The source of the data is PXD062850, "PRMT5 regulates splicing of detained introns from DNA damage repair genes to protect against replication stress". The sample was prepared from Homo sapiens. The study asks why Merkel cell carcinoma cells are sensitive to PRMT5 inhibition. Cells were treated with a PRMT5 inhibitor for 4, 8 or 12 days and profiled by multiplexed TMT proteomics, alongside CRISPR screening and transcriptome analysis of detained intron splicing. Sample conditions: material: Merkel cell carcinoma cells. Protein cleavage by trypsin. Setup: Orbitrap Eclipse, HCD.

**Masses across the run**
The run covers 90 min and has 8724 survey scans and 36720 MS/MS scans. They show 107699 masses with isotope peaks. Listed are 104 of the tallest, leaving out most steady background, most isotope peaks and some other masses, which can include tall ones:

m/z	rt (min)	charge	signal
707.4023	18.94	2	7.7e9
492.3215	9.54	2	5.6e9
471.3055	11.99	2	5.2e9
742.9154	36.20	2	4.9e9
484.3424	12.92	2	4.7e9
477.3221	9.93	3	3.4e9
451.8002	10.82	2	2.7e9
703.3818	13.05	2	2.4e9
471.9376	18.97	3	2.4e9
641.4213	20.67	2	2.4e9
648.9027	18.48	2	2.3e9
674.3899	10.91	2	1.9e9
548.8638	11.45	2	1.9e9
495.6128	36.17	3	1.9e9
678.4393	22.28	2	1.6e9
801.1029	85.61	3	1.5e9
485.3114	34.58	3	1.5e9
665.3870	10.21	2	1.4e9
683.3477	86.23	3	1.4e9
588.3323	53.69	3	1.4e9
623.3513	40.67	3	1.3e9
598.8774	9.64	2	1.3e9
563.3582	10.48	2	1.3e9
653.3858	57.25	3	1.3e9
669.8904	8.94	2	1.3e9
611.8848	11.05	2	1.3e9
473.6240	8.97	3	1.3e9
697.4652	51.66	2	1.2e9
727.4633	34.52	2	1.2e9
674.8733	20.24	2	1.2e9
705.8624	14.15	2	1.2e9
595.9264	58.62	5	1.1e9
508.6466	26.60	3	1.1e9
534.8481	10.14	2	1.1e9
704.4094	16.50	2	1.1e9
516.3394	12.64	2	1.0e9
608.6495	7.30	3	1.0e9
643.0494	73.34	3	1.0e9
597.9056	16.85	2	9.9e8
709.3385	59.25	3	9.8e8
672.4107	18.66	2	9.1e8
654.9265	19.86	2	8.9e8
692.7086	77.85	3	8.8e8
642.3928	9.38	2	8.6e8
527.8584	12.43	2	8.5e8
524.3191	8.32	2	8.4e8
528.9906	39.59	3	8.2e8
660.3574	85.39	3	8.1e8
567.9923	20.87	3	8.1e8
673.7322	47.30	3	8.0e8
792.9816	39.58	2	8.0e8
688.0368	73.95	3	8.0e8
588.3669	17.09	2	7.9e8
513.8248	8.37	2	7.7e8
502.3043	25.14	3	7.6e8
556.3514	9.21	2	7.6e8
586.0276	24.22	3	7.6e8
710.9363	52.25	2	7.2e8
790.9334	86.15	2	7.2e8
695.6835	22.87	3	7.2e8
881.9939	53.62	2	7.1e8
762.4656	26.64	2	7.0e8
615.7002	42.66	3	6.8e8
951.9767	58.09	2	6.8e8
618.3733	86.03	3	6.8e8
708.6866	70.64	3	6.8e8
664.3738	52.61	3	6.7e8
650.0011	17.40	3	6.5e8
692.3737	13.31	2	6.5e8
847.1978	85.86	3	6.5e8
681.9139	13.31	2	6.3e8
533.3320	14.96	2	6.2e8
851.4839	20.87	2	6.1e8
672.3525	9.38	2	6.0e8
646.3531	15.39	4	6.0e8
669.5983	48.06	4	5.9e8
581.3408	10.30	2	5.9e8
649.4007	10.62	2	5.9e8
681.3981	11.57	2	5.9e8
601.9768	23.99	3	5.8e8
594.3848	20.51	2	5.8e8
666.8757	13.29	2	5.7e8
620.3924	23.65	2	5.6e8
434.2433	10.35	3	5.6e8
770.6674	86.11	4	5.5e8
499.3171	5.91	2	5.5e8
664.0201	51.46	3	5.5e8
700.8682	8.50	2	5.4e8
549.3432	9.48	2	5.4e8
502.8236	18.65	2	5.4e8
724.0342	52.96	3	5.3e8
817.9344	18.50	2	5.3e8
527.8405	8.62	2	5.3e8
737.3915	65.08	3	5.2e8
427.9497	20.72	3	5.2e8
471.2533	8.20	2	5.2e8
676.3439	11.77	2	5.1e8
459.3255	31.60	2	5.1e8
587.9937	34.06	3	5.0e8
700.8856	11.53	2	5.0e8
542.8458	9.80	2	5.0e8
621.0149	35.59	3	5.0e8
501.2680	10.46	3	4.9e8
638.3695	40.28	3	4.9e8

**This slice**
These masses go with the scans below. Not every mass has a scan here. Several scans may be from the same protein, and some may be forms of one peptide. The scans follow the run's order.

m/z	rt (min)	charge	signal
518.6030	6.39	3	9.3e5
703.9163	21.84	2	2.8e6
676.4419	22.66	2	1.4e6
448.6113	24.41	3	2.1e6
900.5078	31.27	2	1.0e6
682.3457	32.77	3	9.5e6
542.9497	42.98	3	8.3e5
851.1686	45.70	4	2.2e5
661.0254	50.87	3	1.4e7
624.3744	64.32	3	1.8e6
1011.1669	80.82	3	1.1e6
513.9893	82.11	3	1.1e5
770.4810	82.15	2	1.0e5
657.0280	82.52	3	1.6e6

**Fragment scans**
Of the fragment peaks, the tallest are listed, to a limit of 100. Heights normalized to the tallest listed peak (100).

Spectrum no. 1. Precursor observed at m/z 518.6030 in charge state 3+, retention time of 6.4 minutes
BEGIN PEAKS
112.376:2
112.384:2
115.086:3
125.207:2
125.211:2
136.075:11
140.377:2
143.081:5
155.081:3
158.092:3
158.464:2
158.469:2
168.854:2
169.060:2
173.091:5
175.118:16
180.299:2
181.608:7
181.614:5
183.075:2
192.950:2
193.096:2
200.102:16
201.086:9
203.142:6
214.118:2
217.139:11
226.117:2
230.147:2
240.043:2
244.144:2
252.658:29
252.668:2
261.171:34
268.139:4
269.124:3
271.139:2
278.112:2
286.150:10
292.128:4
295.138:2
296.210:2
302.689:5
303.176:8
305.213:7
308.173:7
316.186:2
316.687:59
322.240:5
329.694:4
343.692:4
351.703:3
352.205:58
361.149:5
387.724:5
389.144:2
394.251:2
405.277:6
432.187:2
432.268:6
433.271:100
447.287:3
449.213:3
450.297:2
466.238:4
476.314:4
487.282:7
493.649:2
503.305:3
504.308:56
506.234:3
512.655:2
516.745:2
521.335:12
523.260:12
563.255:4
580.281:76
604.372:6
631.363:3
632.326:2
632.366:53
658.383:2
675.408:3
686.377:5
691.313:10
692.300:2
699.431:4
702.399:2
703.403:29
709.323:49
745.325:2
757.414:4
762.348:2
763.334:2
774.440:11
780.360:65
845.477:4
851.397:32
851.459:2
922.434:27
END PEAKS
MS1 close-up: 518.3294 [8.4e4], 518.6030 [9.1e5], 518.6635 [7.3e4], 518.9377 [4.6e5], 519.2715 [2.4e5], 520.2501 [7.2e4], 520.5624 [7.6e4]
Best hit: (+304.21)-QAQAAAEGGYQR (99%)
Protein: Neurensin-1 (NRSN1, Q8IZ57)
Peak labels: 433.271 b1; 580.281 y5; 780.360 y7; 504.308 b2; 632.366 b3; 709.323 y6; 851.397 y8; 703.403 b4; 922.434 y9; 175.118 y1; 200.102 int(AQ); 523.260 y4; 774.440 b5; 136.075 Imm-Y; 691.313 y6-H2O; 286.150 y2-NH3; 201.086 int(AE); 303.176 y2; 305.213 whole tag; 487.282 b2-NH3; 604.372 a3; 405.277 a1; 173.091 int(AE-CO); 686.377 b4-NH3; 143.081 int(AA); 845.477 b6; 563.255 y5-NH3; 466.238 y3; 476.314 a2; 292.128 int(YQ); 757.414 b5-NH3; 675.408 a4; 115.086 int(AA-CO); 449.213 y3-NH3; 158.092 y1-NH3; 506.234 y4-NH3; 278.112 int(GGY); 183.075 int(AE-H2O); 763.334 y7-NH3; 516.745 y10-H2O^2; 271.139 int(AQA); 214.118 int(AAA); 692.300 y6-NH3; 762.348 y7-H2O

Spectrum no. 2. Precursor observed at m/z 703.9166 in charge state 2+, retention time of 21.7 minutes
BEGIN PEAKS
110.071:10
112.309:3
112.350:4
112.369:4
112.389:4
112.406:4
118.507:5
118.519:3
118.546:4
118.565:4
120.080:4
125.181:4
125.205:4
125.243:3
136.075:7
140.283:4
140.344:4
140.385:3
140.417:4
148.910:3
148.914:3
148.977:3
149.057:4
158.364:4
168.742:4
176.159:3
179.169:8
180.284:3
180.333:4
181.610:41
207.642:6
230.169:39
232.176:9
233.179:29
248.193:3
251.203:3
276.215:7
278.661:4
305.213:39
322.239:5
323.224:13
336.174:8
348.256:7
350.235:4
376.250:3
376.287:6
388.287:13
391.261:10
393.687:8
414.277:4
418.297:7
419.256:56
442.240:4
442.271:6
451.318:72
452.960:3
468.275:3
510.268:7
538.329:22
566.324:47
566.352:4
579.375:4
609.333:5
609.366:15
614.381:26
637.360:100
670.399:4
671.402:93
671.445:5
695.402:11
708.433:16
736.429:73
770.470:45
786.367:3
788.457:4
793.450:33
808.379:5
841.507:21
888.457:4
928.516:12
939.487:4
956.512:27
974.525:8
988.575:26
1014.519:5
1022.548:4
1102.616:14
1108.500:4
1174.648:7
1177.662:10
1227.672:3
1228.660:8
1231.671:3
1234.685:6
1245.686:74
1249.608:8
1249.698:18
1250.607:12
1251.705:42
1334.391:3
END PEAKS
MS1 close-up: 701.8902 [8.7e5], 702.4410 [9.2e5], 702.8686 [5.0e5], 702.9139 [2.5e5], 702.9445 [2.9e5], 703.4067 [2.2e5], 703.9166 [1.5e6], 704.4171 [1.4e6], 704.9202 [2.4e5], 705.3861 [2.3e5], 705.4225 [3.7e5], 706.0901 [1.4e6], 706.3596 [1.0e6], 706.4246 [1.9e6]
Best hit: (+304.21)-NFAVGYK(+304.21) (99%)
Protein: Non-selective voltage-gated ion channel VDAC1 (VDAC1, P21796)
Peak labels: 637.360 b3; 671.402 y3; 736.429 b4; 451.318 y1; 419.256 b1; 566.324 b2; 770.470 y4; 305.213 whole tag; 793.450 b5; 956.512 b6; 614.381 y2; 988.575 y6; 538.329 a2; 841.507 y5; 708.433 a4; 609.366 a3; 928.516 a6; 695.402 parent-NH3^2; 391.261 a1; 136.075 Imm-Y; 939.487 b6-NH3; 120.080 Imm-F

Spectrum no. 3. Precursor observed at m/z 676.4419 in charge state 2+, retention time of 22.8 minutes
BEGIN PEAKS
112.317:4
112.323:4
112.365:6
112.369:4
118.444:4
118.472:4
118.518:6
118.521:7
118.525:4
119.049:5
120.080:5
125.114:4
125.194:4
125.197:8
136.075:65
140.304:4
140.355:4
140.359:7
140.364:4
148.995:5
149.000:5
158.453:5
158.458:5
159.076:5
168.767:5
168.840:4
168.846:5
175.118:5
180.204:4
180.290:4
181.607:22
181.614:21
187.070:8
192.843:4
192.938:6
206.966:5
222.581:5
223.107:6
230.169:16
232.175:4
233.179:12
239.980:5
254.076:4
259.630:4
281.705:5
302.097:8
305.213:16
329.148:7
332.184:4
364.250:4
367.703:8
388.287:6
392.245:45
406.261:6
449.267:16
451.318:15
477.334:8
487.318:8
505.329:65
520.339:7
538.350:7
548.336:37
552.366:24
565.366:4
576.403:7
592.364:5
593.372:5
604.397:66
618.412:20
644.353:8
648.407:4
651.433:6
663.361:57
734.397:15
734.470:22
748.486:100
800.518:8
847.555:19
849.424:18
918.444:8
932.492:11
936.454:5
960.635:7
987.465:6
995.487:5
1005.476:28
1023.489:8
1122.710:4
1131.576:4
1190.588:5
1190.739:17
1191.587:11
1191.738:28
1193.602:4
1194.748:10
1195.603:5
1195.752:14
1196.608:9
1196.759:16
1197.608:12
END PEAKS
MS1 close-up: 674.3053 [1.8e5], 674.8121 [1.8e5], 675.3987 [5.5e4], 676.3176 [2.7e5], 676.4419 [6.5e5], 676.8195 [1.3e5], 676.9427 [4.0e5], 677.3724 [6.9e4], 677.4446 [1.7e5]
Best hit: (+304.21)-SIVPVTK(+304.21) (95%)
Protein: Krev interaction trapped protein 1 (KRIT1, O00522)
Peak labels: 748.486 y4; 604.397 b3; 505.329 b2; 392.245 b1; 552.366 y2; 847.555 y5; 305.213 whole tag; 451.318 y1; 477.334 a2; 487.318 b2-H2O; 800.518 b5; 960.635 y6; 576.403 a3; 651.433 y3; 364.250 a1

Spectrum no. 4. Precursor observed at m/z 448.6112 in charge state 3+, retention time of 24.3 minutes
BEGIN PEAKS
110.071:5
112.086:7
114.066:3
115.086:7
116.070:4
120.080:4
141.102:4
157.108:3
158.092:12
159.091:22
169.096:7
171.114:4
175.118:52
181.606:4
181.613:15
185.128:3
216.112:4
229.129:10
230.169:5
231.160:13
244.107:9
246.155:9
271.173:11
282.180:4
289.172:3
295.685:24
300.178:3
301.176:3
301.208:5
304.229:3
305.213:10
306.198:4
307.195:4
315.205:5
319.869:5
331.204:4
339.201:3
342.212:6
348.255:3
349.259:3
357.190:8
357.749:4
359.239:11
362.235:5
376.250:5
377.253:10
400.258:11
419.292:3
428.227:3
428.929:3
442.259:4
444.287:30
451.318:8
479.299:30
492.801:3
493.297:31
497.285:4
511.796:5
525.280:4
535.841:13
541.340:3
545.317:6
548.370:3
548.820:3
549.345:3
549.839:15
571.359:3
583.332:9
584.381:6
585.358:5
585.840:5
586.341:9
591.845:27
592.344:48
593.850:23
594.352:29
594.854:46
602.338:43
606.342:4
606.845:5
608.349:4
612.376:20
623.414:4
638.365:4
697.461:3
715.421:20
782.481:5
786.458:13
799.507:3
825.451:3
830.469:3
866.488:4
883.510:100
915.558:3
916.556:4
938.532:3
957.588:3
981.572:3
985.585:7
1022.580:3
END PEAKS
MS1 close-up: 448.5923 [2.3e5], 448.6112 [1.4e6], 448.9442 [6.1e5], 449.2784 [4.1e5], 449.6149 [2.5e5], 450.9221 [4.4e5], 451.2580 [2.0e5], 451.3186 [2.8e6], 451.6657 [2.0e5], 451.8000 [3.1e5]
Best hit: (+304.21)-RPALGWLAR (99%)
Protein: Zinc finger protein-like 1 (ZFPL1, O95159)
Peak labels: 883.510 y8; 175.118 y1; 602.338 y5; 493.297 b6^2; 159.091 Imm-W; 715.421 y6; 612.376 b3-NH3; 549.839 b7^2; 786.458 y7; 231.160 b1^2; 158.092 y1-NH3; 271.173 b2-NH3^2; 400.258 b5^2; 359.239 y3; 305.213 whole tag; 229.129 y2-NH3; 244.107 int(GW); 246.155 y2; 357.190 int(LGW); 169.096 int(PA); 112.086 Imm-R-NH3; 985.585 b6; 545.317 y4; 342.212 y3-NH3; 315.205 b3^2; 782.481 b5-NH3; 585.358 b8^2; 866.488 y8-NH3; 171.114 int(LG); 525.280 int(PALGW); 141.102 int(PA-CO); 638.365 int(PALGWL); 282.180 int(PAL); 216.112 int(GW-CO); 306.198 b3-H2O^2; 442.259 y8^2; 339.201 int(PALG); 428.227 int(ALGW); 799.507 b5; 157.108 y1-H2O; 185.128 int(AL); 957.588 a6; 541.340 b2-NH3

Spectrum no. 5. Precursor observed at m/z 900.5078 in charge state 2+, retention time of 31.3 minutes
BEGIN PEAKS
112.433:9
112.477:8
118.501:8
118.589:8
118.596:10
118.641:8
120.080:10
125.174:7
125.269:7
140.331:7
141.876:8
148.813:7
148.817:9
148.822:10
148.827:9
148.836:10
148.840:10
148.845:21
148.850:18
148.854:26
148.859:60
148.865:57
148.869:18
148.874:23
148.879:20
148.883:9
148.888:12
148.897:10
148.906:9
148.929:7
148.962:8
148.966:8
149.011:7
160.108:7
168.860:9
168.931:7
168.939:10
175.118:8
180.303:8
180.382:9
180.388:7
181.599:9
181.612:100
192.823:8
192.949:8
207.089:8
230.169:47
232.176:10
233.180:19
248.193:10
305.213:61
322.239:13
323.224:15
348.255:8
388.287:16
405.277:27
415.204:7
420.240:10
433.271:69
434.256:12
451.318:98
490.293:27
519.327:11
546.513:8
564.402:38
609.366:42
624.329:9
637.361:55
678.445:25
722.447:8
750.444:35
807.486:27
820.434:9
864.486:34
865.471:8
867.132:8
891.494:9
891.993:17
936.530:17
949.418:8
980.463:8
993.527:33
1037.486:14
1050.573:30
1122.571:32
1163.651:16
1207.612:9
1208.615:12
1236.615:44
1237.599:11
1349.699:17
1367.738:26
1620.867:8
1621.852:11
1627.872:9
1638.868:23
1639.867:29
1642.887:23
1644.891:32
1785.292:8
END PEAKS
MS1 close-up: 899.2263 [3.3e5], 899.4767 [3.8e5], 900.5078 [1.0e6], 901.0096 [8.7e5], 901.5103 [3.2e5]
Best hit: (+304.21)-QGFLNEENLK(+304.21) (99%)
Protein: Krev interaction trapped protein 1 (KRIT1, O00522)
Peak labels: 451.318 y1; 433.271 b1; 305.213 whole tag; 637.361 b3; 1236.615 b8; 609.366 a3; 564.402 y2; 750.444 b4; 864.486 b5; 993.527 b6; 1122.571 b7; 1050.573 y6; 490.293 b2; 405.277 a1; 807.486 y4; 1367.738 y9; 678.445 y3; 891.993 parent-NH3^2; 936.530 y5; 1349.699 b9; 1163.651 y7; 1208.615 a8; 120.080 Imm-F; 891.494 parent-H2O^2; 722.447 a4

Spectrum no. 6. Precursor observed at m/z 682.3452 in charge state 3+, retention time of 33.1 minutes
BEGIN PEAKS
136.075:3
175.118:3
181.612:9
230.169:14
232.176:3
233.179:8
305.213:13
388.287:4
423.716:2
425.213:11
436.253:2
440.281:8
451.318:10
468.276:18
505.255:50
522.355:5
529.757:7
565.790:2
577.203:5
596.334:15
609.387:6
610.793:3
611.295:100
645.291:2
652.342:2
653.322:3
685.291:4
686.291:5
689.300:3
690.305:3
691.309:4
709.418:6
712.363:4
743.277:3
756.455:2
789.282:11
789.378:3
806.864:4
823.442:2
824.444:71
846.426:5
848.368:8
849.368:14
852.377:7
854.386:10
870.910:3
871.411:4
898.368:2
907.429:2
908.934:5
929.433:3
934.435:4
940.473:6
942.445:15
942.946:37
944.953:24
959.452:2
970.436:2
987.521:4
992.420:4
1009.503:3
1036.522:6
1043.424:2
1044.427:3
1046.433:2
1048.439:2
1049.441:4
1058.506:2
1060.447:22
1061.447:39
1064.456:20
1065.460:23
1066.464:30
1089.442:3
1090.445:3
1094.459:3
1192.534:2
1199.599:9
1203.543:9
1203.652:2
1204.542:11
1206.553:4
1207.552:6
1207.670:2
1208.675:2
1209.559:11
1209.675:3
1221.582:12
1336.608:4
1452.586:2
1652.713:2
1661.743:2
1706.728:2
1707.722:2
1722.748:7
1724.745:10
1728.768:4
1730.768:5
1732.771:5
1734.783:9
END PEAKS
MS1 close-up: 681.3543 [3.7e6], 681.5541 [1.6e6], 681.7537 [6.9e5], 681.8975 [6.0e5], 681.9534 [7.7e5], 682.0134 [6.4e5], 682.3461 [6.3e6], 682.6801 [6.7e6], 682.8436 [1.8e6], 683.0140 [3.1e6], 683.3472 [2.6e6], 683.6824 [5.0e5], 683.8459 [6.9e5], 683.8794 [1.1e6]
Best hit: (+304.21)-YQIDPDAC(+57.02)FSAK(+304.21) with a sodium ion in place of a proton (+21.982 Da) (unlocalised) (90%)
Protein: Non-selective voltage-gated ion channel VDAC1 (VDAC1, P21796)
Peak labels: 611.295 y8^2; 824.444 b4; 468.276 b1; 596.334 b2; 305.213 whole tag; 1221.582 y8; 451.318 y1; 440.281 a1; 709.418 b3; 609.387 y3; 522.355 y2; 987.521 y6; 1336.608 y9; 136.075 Imm-Y; 789.378 y11^2; 756.455 y4; 1058.506 b6

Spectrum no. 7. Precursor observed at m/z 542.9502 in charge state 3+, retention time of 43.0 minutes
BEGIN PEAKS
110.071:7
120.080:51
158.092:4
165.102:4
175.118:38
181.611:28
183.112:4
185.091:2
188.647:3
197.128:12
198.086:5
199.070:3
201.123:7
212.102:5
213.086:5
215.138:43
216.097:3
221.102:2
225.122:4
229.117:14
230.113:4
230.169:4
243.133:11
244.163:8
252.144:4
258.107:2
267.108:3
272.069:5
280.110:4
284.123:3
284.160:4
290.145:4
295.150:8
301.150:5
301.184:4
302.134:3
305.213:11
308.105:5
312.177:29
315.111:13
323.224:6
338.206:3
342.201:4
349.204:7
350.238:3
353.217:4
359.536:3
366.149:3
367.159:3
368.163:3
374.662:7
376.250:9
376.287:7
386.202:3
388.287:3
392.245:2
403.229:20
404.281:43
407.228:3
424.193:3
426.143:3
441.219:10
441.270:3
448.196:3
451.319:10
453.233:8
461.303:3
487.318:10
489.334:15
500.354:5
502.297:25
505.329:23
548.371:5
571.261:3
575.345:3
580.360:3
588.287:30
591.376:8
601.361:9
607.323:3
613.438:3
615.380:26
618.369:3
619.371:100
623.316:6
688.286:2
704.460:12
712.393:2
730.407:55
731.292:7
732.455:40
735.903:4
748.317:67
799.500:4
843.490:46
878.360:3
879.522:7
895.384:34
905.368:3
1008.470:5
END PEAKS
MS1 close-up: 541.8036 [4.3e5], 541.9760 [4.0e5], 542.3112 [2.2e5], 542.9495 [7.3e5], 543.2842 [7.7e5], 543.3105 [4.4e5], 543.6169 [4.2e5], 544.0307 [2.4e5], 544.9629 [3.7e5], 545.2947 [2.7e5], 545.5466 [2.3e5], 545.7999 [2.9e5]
Best hit: (+304.21)-VTNLFC(+57.02)FEHR (99%)
Protein: Zinc finger protein-like 1 (ZFPL1, O95159)
Peak labels: 619.371 b3; 748.317 y5; 120.080 Imm-F; 404.281 b1; 732.455 b4; 175.118 y1; 895.384 y6; 588.287 y4; 312.177 y2; 505.329 b2; 704.460 a4; 305.213 whole tag; 441.219 y3; 487.318 b2-H2O; 601.361 b3-H2O; 591.376 a3; 295.150 y2-NH3; 110.071 Imm-H; 731.292 y5-NH3; 376.287 a1; 879.522 b5; 374.662 y5^2; 1008.470 y7; 198.086 int(TN-H2O); 308.105 int(FC(+57.02)); 280.110 int(FC(+57.02)-CO); 158.092 y1-NH3; 878.360 y6-NH3; 448.196 y6^2; 571.261 y4-NH3; 267.108 int(EH); 424.193 y3-NH3; 366.149 y5-NH3^2; 216.097 int(TN)

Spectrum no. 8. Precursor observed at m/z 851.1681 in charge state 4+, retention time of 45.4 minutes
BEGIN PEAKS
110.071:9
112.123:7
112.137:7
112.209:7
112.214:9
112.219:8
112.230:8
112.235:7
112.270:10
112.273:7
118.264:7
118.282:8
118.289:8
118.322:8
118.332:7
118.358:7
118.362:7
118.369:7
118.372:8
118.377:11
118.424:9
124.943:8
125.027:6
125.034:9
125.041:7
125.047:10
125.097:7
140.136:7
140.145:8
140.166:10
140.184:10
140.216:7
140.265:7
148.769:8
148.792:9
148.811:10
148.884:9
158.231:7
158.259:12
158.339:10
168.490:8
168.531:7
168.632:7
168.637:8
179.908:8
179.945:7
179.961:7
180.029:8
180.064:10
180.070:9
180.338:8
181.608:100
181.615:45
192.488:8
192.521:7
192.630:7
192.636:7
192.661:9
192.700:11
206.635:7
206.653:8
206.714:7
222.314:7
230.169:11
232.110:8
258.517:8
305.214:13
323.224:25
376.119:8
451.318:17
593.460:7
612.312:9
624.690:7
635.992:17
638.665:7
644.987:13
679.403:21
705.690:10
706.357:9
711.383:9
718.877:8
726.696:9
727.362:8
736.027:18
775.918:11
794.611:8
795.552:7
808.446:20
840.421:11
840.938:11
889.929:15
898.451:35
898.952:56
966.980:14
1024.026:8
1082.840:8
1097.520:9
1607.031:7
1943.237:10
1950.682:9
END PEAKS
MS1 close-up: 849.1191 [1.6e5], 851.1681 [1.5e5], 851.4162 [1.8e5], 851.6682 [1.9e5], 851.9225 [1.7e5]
Best hit: unassigned

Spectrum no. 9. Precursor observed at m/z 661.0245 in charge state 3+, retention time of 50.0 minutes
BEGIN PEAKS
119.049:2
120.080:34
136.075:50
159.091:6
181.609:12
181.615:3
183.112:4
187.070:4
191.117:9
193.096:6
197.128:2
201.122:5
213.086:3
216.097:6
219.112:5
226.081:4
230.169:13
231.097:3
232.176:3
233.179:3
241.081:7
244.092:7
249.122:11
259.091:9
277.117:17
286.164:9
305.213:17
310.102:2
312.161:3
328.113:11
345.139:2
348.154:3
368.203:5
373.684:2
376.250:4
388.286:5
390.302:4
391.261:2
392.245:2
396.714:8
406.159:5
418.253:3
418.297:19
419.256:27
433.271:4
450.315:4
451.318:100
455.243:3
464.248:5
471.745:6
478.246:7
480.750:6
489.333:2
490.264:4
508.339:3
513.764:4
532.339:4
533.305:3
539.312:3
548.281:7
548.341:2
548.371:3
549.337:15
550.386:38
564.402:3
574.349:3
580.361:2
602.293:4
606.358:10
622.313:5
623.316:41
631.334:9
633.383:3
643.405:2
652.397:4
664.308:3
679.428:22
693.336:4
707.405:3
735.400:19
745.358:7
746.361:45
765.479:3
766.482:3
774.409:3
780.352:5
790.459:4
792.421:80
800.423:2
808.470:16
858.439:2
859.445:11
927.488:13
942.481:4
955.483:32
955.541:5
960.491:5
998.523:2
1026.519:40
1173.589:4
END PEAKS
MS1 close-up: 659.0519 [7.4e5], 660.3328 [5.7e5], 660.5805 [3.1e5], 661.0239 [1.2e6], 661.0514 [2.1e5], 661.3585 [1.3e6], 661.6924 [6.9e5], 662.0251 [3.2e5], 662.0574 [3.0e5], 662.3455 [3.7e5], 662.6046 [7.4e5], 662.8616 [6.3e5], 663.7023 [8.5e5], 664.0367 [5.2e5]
Best hit: (+304.21)-LMGEGYAFEEVK(+304.21) (99%)
Protein: E3 ubiquitin-protein ligase CBL-B (CBLB, Q13191)
Peak labels: 451.318 y1; 792.421 b5; 136.075 Imm-Y; 1026.519 b7; 550.386 y2; 120.080 Imm-F; 955.483 b6; 679.428 y3; 735.400 b4; 418.297 b1; 277.117 int(FE); 305.213 whole tag; 808.470 y4; 549.337 b2; 927.488 a6; 249.122 int(FE-CO); 606.358 b3; 259.091 int(EE); 191.117 int(AF-CO); 241.081 int(EE-H2O); 478.246 y10^3; 244.092 int(GEG); 219.112 int(AF); 406.159 int(FEE); 955.541 y5; 390.302 a1; 790.459 y4-H2O; 226.081 int(GEG-H2O); 1173.589 b8; 187.070 int(GE); 348.154 int(AFE); 774.409 b5-H2O; 707.405 a4; 231.097 int(EE-CO); 998.523 a7

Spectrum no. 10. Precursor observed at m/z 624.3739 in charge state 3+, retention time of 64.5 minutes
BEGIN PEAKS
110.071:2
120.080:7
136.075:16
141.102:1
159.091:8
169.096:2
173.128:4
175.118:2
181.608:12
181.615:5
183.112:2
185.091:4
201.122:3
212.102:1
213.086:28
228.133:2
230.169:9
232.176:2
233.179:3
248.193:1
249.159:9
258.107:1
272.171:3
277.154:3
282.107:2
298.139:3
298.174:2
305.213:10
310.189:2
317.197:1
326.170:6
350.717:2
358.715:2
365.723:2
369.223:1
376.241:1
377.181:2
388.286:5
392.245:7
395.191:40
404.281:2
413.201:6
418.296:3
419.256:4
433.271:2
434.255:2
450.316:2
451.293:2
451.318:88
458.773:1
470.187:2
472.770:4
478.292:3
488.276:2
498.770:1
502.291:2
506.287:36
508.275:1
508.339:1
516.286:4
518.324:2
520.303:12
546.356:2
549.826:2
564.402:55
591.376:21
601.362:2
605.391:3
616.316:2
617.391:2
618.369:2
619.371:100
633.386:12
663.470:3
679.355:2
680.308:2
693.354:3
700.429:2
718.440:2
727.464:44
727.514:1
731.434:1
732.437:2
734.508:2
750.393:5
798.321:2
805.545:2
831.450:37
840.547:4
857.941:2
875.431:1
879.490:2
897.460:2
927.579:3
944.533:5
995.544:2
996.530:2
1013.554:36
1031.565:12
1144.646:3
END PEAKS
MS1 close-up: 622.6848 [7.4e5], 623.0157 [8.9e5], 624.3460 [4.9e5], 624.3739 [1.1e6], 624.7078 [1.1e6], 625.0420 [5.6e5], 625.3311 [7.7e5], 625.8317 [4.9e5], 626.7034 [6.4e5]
Best hit: (+304.21)-SNIPDLSIYLK(+304.21) (99%)
Protein: E3 ubiquitin-protein ligase CBL-B (CBLB, Q13191)
Peak labels: 619.371 b3; 451.318 y1; 564.402 y2; 727.464 y3; 831.450 b5; 1013.554 b7-H2O; 506.287 b2; 213.086 int(PD); 591.376 a3; 136.075 Imm-Y; 1031.565 b7; 305.213 whole tag; 249.159 int(IY-CO); 392.245 b1; 413.201 int(PDLS); 326.170 int(IPD); 944.533 b6; 840.547 y4; 173.128 int(LS-CO); 185.091 int(PD-CO); 927.579 y5; 201.122 int(LS); 277.154 int(IY); 1144.646 b8; 478.292 a2; 618.369 parent-H2O^3; 488.276 b2-H2O; 183.112 int(LS-H2O); 601.362 b3-H2O; 228.133 int(NI); 731.434 y10-H2O^2

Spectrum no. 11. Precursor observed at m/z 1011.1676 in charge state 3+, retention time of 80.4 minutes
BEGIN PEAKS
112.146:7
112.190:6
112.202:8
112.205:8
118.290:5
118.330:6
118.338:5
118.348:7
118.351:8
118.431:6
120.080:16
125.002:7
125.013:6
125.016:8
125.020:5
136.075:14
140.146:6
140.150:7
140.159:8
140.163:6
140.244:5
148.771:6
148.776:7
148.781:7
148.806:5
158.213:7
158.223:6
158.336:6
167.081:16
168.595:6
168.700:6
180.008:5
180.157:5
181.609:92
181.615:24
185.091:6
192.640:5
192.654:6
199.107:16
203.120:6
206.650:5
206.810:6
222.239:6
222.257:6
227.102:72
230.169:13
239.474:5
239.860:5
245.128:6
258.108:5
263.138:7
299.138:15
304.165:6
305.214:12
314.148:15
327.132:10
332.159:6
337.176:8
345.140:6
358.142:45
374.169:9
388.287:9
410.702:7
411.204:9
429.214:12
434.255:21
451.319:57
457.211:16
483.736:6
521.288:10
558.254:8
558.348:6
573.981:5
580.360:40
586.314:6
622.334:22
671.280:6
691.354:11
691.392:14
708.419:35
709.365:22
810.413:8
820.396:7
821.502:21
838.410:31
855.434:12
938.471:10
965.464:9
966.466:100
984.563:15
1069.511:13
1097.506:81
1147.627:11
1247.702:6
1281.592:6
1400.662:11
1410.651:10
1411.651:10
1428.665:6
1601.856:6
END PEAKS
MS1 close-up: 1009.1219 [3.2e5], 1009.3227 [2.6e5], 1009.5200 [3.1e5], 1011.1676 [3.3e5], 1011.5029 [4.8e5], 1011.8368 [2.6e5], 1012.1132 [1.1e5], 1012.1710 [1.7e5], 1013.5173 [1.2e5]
Best hit: (+304.21)-ESTSEQMPSFPEMVYYIQEK(+304.21) (99%)
Protein: Proteasome adapter and scaffold protein ECM29 (ECPAS, Q5VYK3)
Peak labels: 966.466 b6; 1097.506 b7; 227.102 int(PE); 451.319 y1; 358.142 int(PEM); 580.360 y2; 708.419 y3; 838.410 b5; 709.365 b4; 622.334 b3; 821.502 y4; 434.255 b1; 167.081 int(PS-H2O); 457.211 int(PEMV); 199.107 int(PE-CO); 120.080 Imm-F; 314.148 int(PSF-H2O); 299.138 int(YY-CO); 984.563 y5; 136.075 Imm-Y; 691.392 y3-NH3; 1069.511 a7; 305.214 whole tag; 429.214 int(PSFP); 1147.627 y6; 691.354 b4-H2O; 1400.662 a10; 1411.651 b10-H2O M+1; 1410.651 b10-H2O; 327.132 int(YY); 521.288 b2; 938.471 a6; 374.169 int(FPE); 810.413 a5; 558.254 int(PSFPE); 263.138 int(VY); 820.396 b5-H2O; 332.159 int(PSF); 345.140 int(SEQ); 1281.592 b9; 185.091 int(PS); 245.128 int(FP); 1428.665 b10; 258.108 int(EQ)

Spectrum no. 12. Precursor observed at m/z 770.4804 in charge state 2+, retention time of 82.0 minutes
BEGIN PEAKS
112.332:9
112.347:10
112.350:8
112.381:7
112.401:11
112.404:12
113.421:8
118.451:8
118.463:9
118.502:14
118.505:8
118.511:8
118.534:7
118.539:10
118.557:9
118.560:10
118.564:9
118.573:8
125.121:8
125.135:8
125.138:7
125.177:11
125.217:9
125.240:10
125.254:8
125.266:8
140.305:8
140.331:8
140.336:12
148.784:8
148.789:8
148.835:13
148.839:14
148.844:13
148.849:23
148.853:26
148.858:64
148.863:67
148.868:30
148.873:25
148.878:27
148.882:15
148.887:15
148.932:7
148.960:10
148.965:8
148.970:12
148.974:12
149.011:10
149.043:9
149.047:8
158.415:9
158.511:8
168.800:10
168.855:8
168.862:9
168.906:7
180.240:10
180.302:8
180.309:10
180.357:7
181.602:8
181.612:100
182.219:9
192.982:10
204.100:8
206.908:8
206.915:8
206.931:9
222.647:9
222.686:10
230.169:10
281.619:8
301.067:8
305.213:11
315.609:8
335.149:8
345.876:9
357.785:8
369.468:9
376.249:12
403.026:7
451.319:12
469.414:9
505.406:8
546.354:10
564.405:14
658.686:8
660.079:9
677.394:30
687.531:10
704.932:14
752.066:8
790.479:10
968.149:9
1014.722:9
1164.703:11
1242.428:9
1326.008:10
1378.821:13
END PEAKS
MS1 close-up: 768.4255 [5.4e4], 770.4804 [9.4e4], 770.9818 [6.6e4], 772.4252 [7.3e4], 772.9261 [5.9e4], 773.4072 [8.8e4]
Best hit: (+304.21)-AVAMLWK(+304.21)L (90%)
Protein: Succinate dehydrogenase [ubiquinone] cytochrome b small subunit, mitochondrial (SDHD, O14521)
Peak labels: 677.394 b4; 704.932 b7^2; 564.405 y2; 376.249 b1; 305.213 whole tag; 1164.703 y7; 546.354 b3; 790.479 b5

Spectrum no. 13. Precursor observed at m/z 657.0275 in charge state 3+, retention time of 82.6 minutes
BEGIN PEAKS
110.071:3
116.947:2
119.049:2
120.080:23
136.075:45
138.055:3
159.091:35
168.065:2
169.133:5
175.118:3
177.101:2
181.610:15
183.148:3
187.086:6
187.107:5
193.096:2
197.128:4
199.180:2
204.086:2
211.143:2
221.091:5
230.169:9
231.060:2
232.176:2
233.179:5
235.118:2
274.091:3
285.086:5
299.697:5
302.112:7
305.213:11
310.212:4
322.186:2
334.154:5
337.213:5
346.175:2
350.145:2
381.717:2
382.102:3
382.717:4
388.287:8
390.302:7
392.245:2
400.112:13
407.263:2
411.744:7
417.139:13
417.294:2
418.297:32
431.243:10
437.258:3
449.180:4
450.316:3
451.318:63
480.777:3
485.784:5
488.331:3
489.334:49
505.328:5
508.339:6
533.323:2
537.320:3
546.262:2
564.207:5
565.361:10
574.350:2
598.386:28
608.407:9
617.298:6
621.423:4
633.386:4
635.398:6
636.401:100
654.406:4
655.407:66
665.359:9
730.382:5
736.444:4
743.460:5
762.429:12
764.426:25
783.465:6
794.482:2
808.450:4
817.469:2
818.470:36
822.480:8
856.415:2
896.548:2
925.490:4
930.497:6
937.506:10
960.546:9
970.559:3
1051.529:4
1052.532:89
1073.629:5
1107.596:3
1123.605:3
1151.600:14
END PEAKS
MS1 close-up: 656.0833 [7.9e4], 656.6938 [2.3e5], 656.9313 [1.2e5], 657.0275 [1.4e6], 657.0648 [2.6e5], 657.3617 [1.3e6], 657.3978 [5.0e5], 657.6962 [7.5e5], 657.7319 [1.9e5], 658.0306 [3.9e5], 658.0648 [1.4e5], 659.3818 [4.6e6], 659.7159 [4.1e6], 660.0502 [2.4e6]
Best hit: (+304.21)-IAFWDDVYGFK(+304.21) (99%)
Protein: Protein arginine N-methyltransferase 3 (PRMT3, O60678)
Peak labels: 636.401 b3; 1052.532 b6; 655.407 y3; 451.318 y1; 489.334 b2; 136.075 Imm-Y; 818.470 y4; 159.091 Imm-W; 418.297 b1; 598.386 y2; 120.080 Imm-F; 1151.600 b7; 417.139 int(WDD); 305.213 whole tag; 937.506 b5; 608.407 a3; 822.480 b4; 390.302 a1; 302.112 int(WD); 221.091 int(YG); 334.154 int(FW); 564.207 int(FWDD); 299.697 y2^2; 449.180 int(FWD); 1123.605 a7; 193.096 int(YG-CO); 794.482 a4; 231.060 int(DD)

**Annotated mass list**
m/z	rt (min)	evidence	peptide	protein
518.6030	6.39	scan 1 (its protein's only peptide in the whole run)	(+304.21)-QAQAAAEGGYQR	NRSN1 (rests on one peptide)
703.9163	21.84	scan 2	(+304.21)-NFAVGYK(+304.21)	VDAC1
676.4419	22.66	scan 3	(+304.21)-SIVPVTK(+304.21)	KRIT1
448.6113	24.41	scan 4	(+304.21)-RPALGWLAR	ZFPL1
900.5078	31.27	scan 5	(+304.21)-QGFLNEENLK(+304.21)	KRIT1
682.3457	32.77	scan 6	(+304.21)-YQIDPDAC(+57.02)FSAK(+304.21) and a sodium ion in place of a proton (+21.982 Da), position not fixed by the fragments	VDAC1
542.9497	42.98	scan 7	(+304.21)-VTNLFC(+57.02)FEHR	ZFPL1
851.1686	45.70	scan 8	unassigned	-
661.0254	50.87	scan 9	(+304.21)-LMGEGYAFEEVK(+304.21)	CBLB
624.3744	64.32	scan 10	(+304.21)-SNIPDLSIYLK(+304.21)	CBLB
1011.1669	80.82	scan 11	(+304.21)-ESTSEQMPSFPEMVYYIQEK(+304.21)	ECPAS
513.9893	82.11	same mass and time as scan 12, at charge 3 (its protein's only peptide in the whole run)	(+304.21)-AVAMLWK(+304.21)L	SDHD (rests on one peptide)
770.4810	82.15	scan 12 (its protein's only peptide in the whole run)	(+304.21)-AVAMLWK(+304.21)L	SDHD (rests on one peptide)
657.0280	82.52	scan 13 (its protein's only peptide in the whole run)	(+304.21)-IAFWDDVYGFK(+304.21)	PRMT3 (rests on one peptide)

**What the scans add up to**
- Scans 2 and 6: 2 peptides of Non-selective voltage-gated ion channel VDAC1 (VDAC1, P21796). These scans cover residues 168-174 and 225-236 of its 283 residues.
- Scans 3 and 5: 2 peptides of Krev interaction trapped protein 1 (KRIT1, O00522). These scans cover residues 573-589 of its 736 residues.
- Scans 4 and 7: 2 peptides of Zinc finger protein-like 1 (ZFPL1, O95159). These scans cover residues 11-20 and 238-246 of its 310 residues.
- Scans 9 and 10: 2 peptides of E3 ubiquitin-protein ligase CBL-B (CBLB, Q13191). These scans cover residues 755-765 and 939-950 of its 982 residues.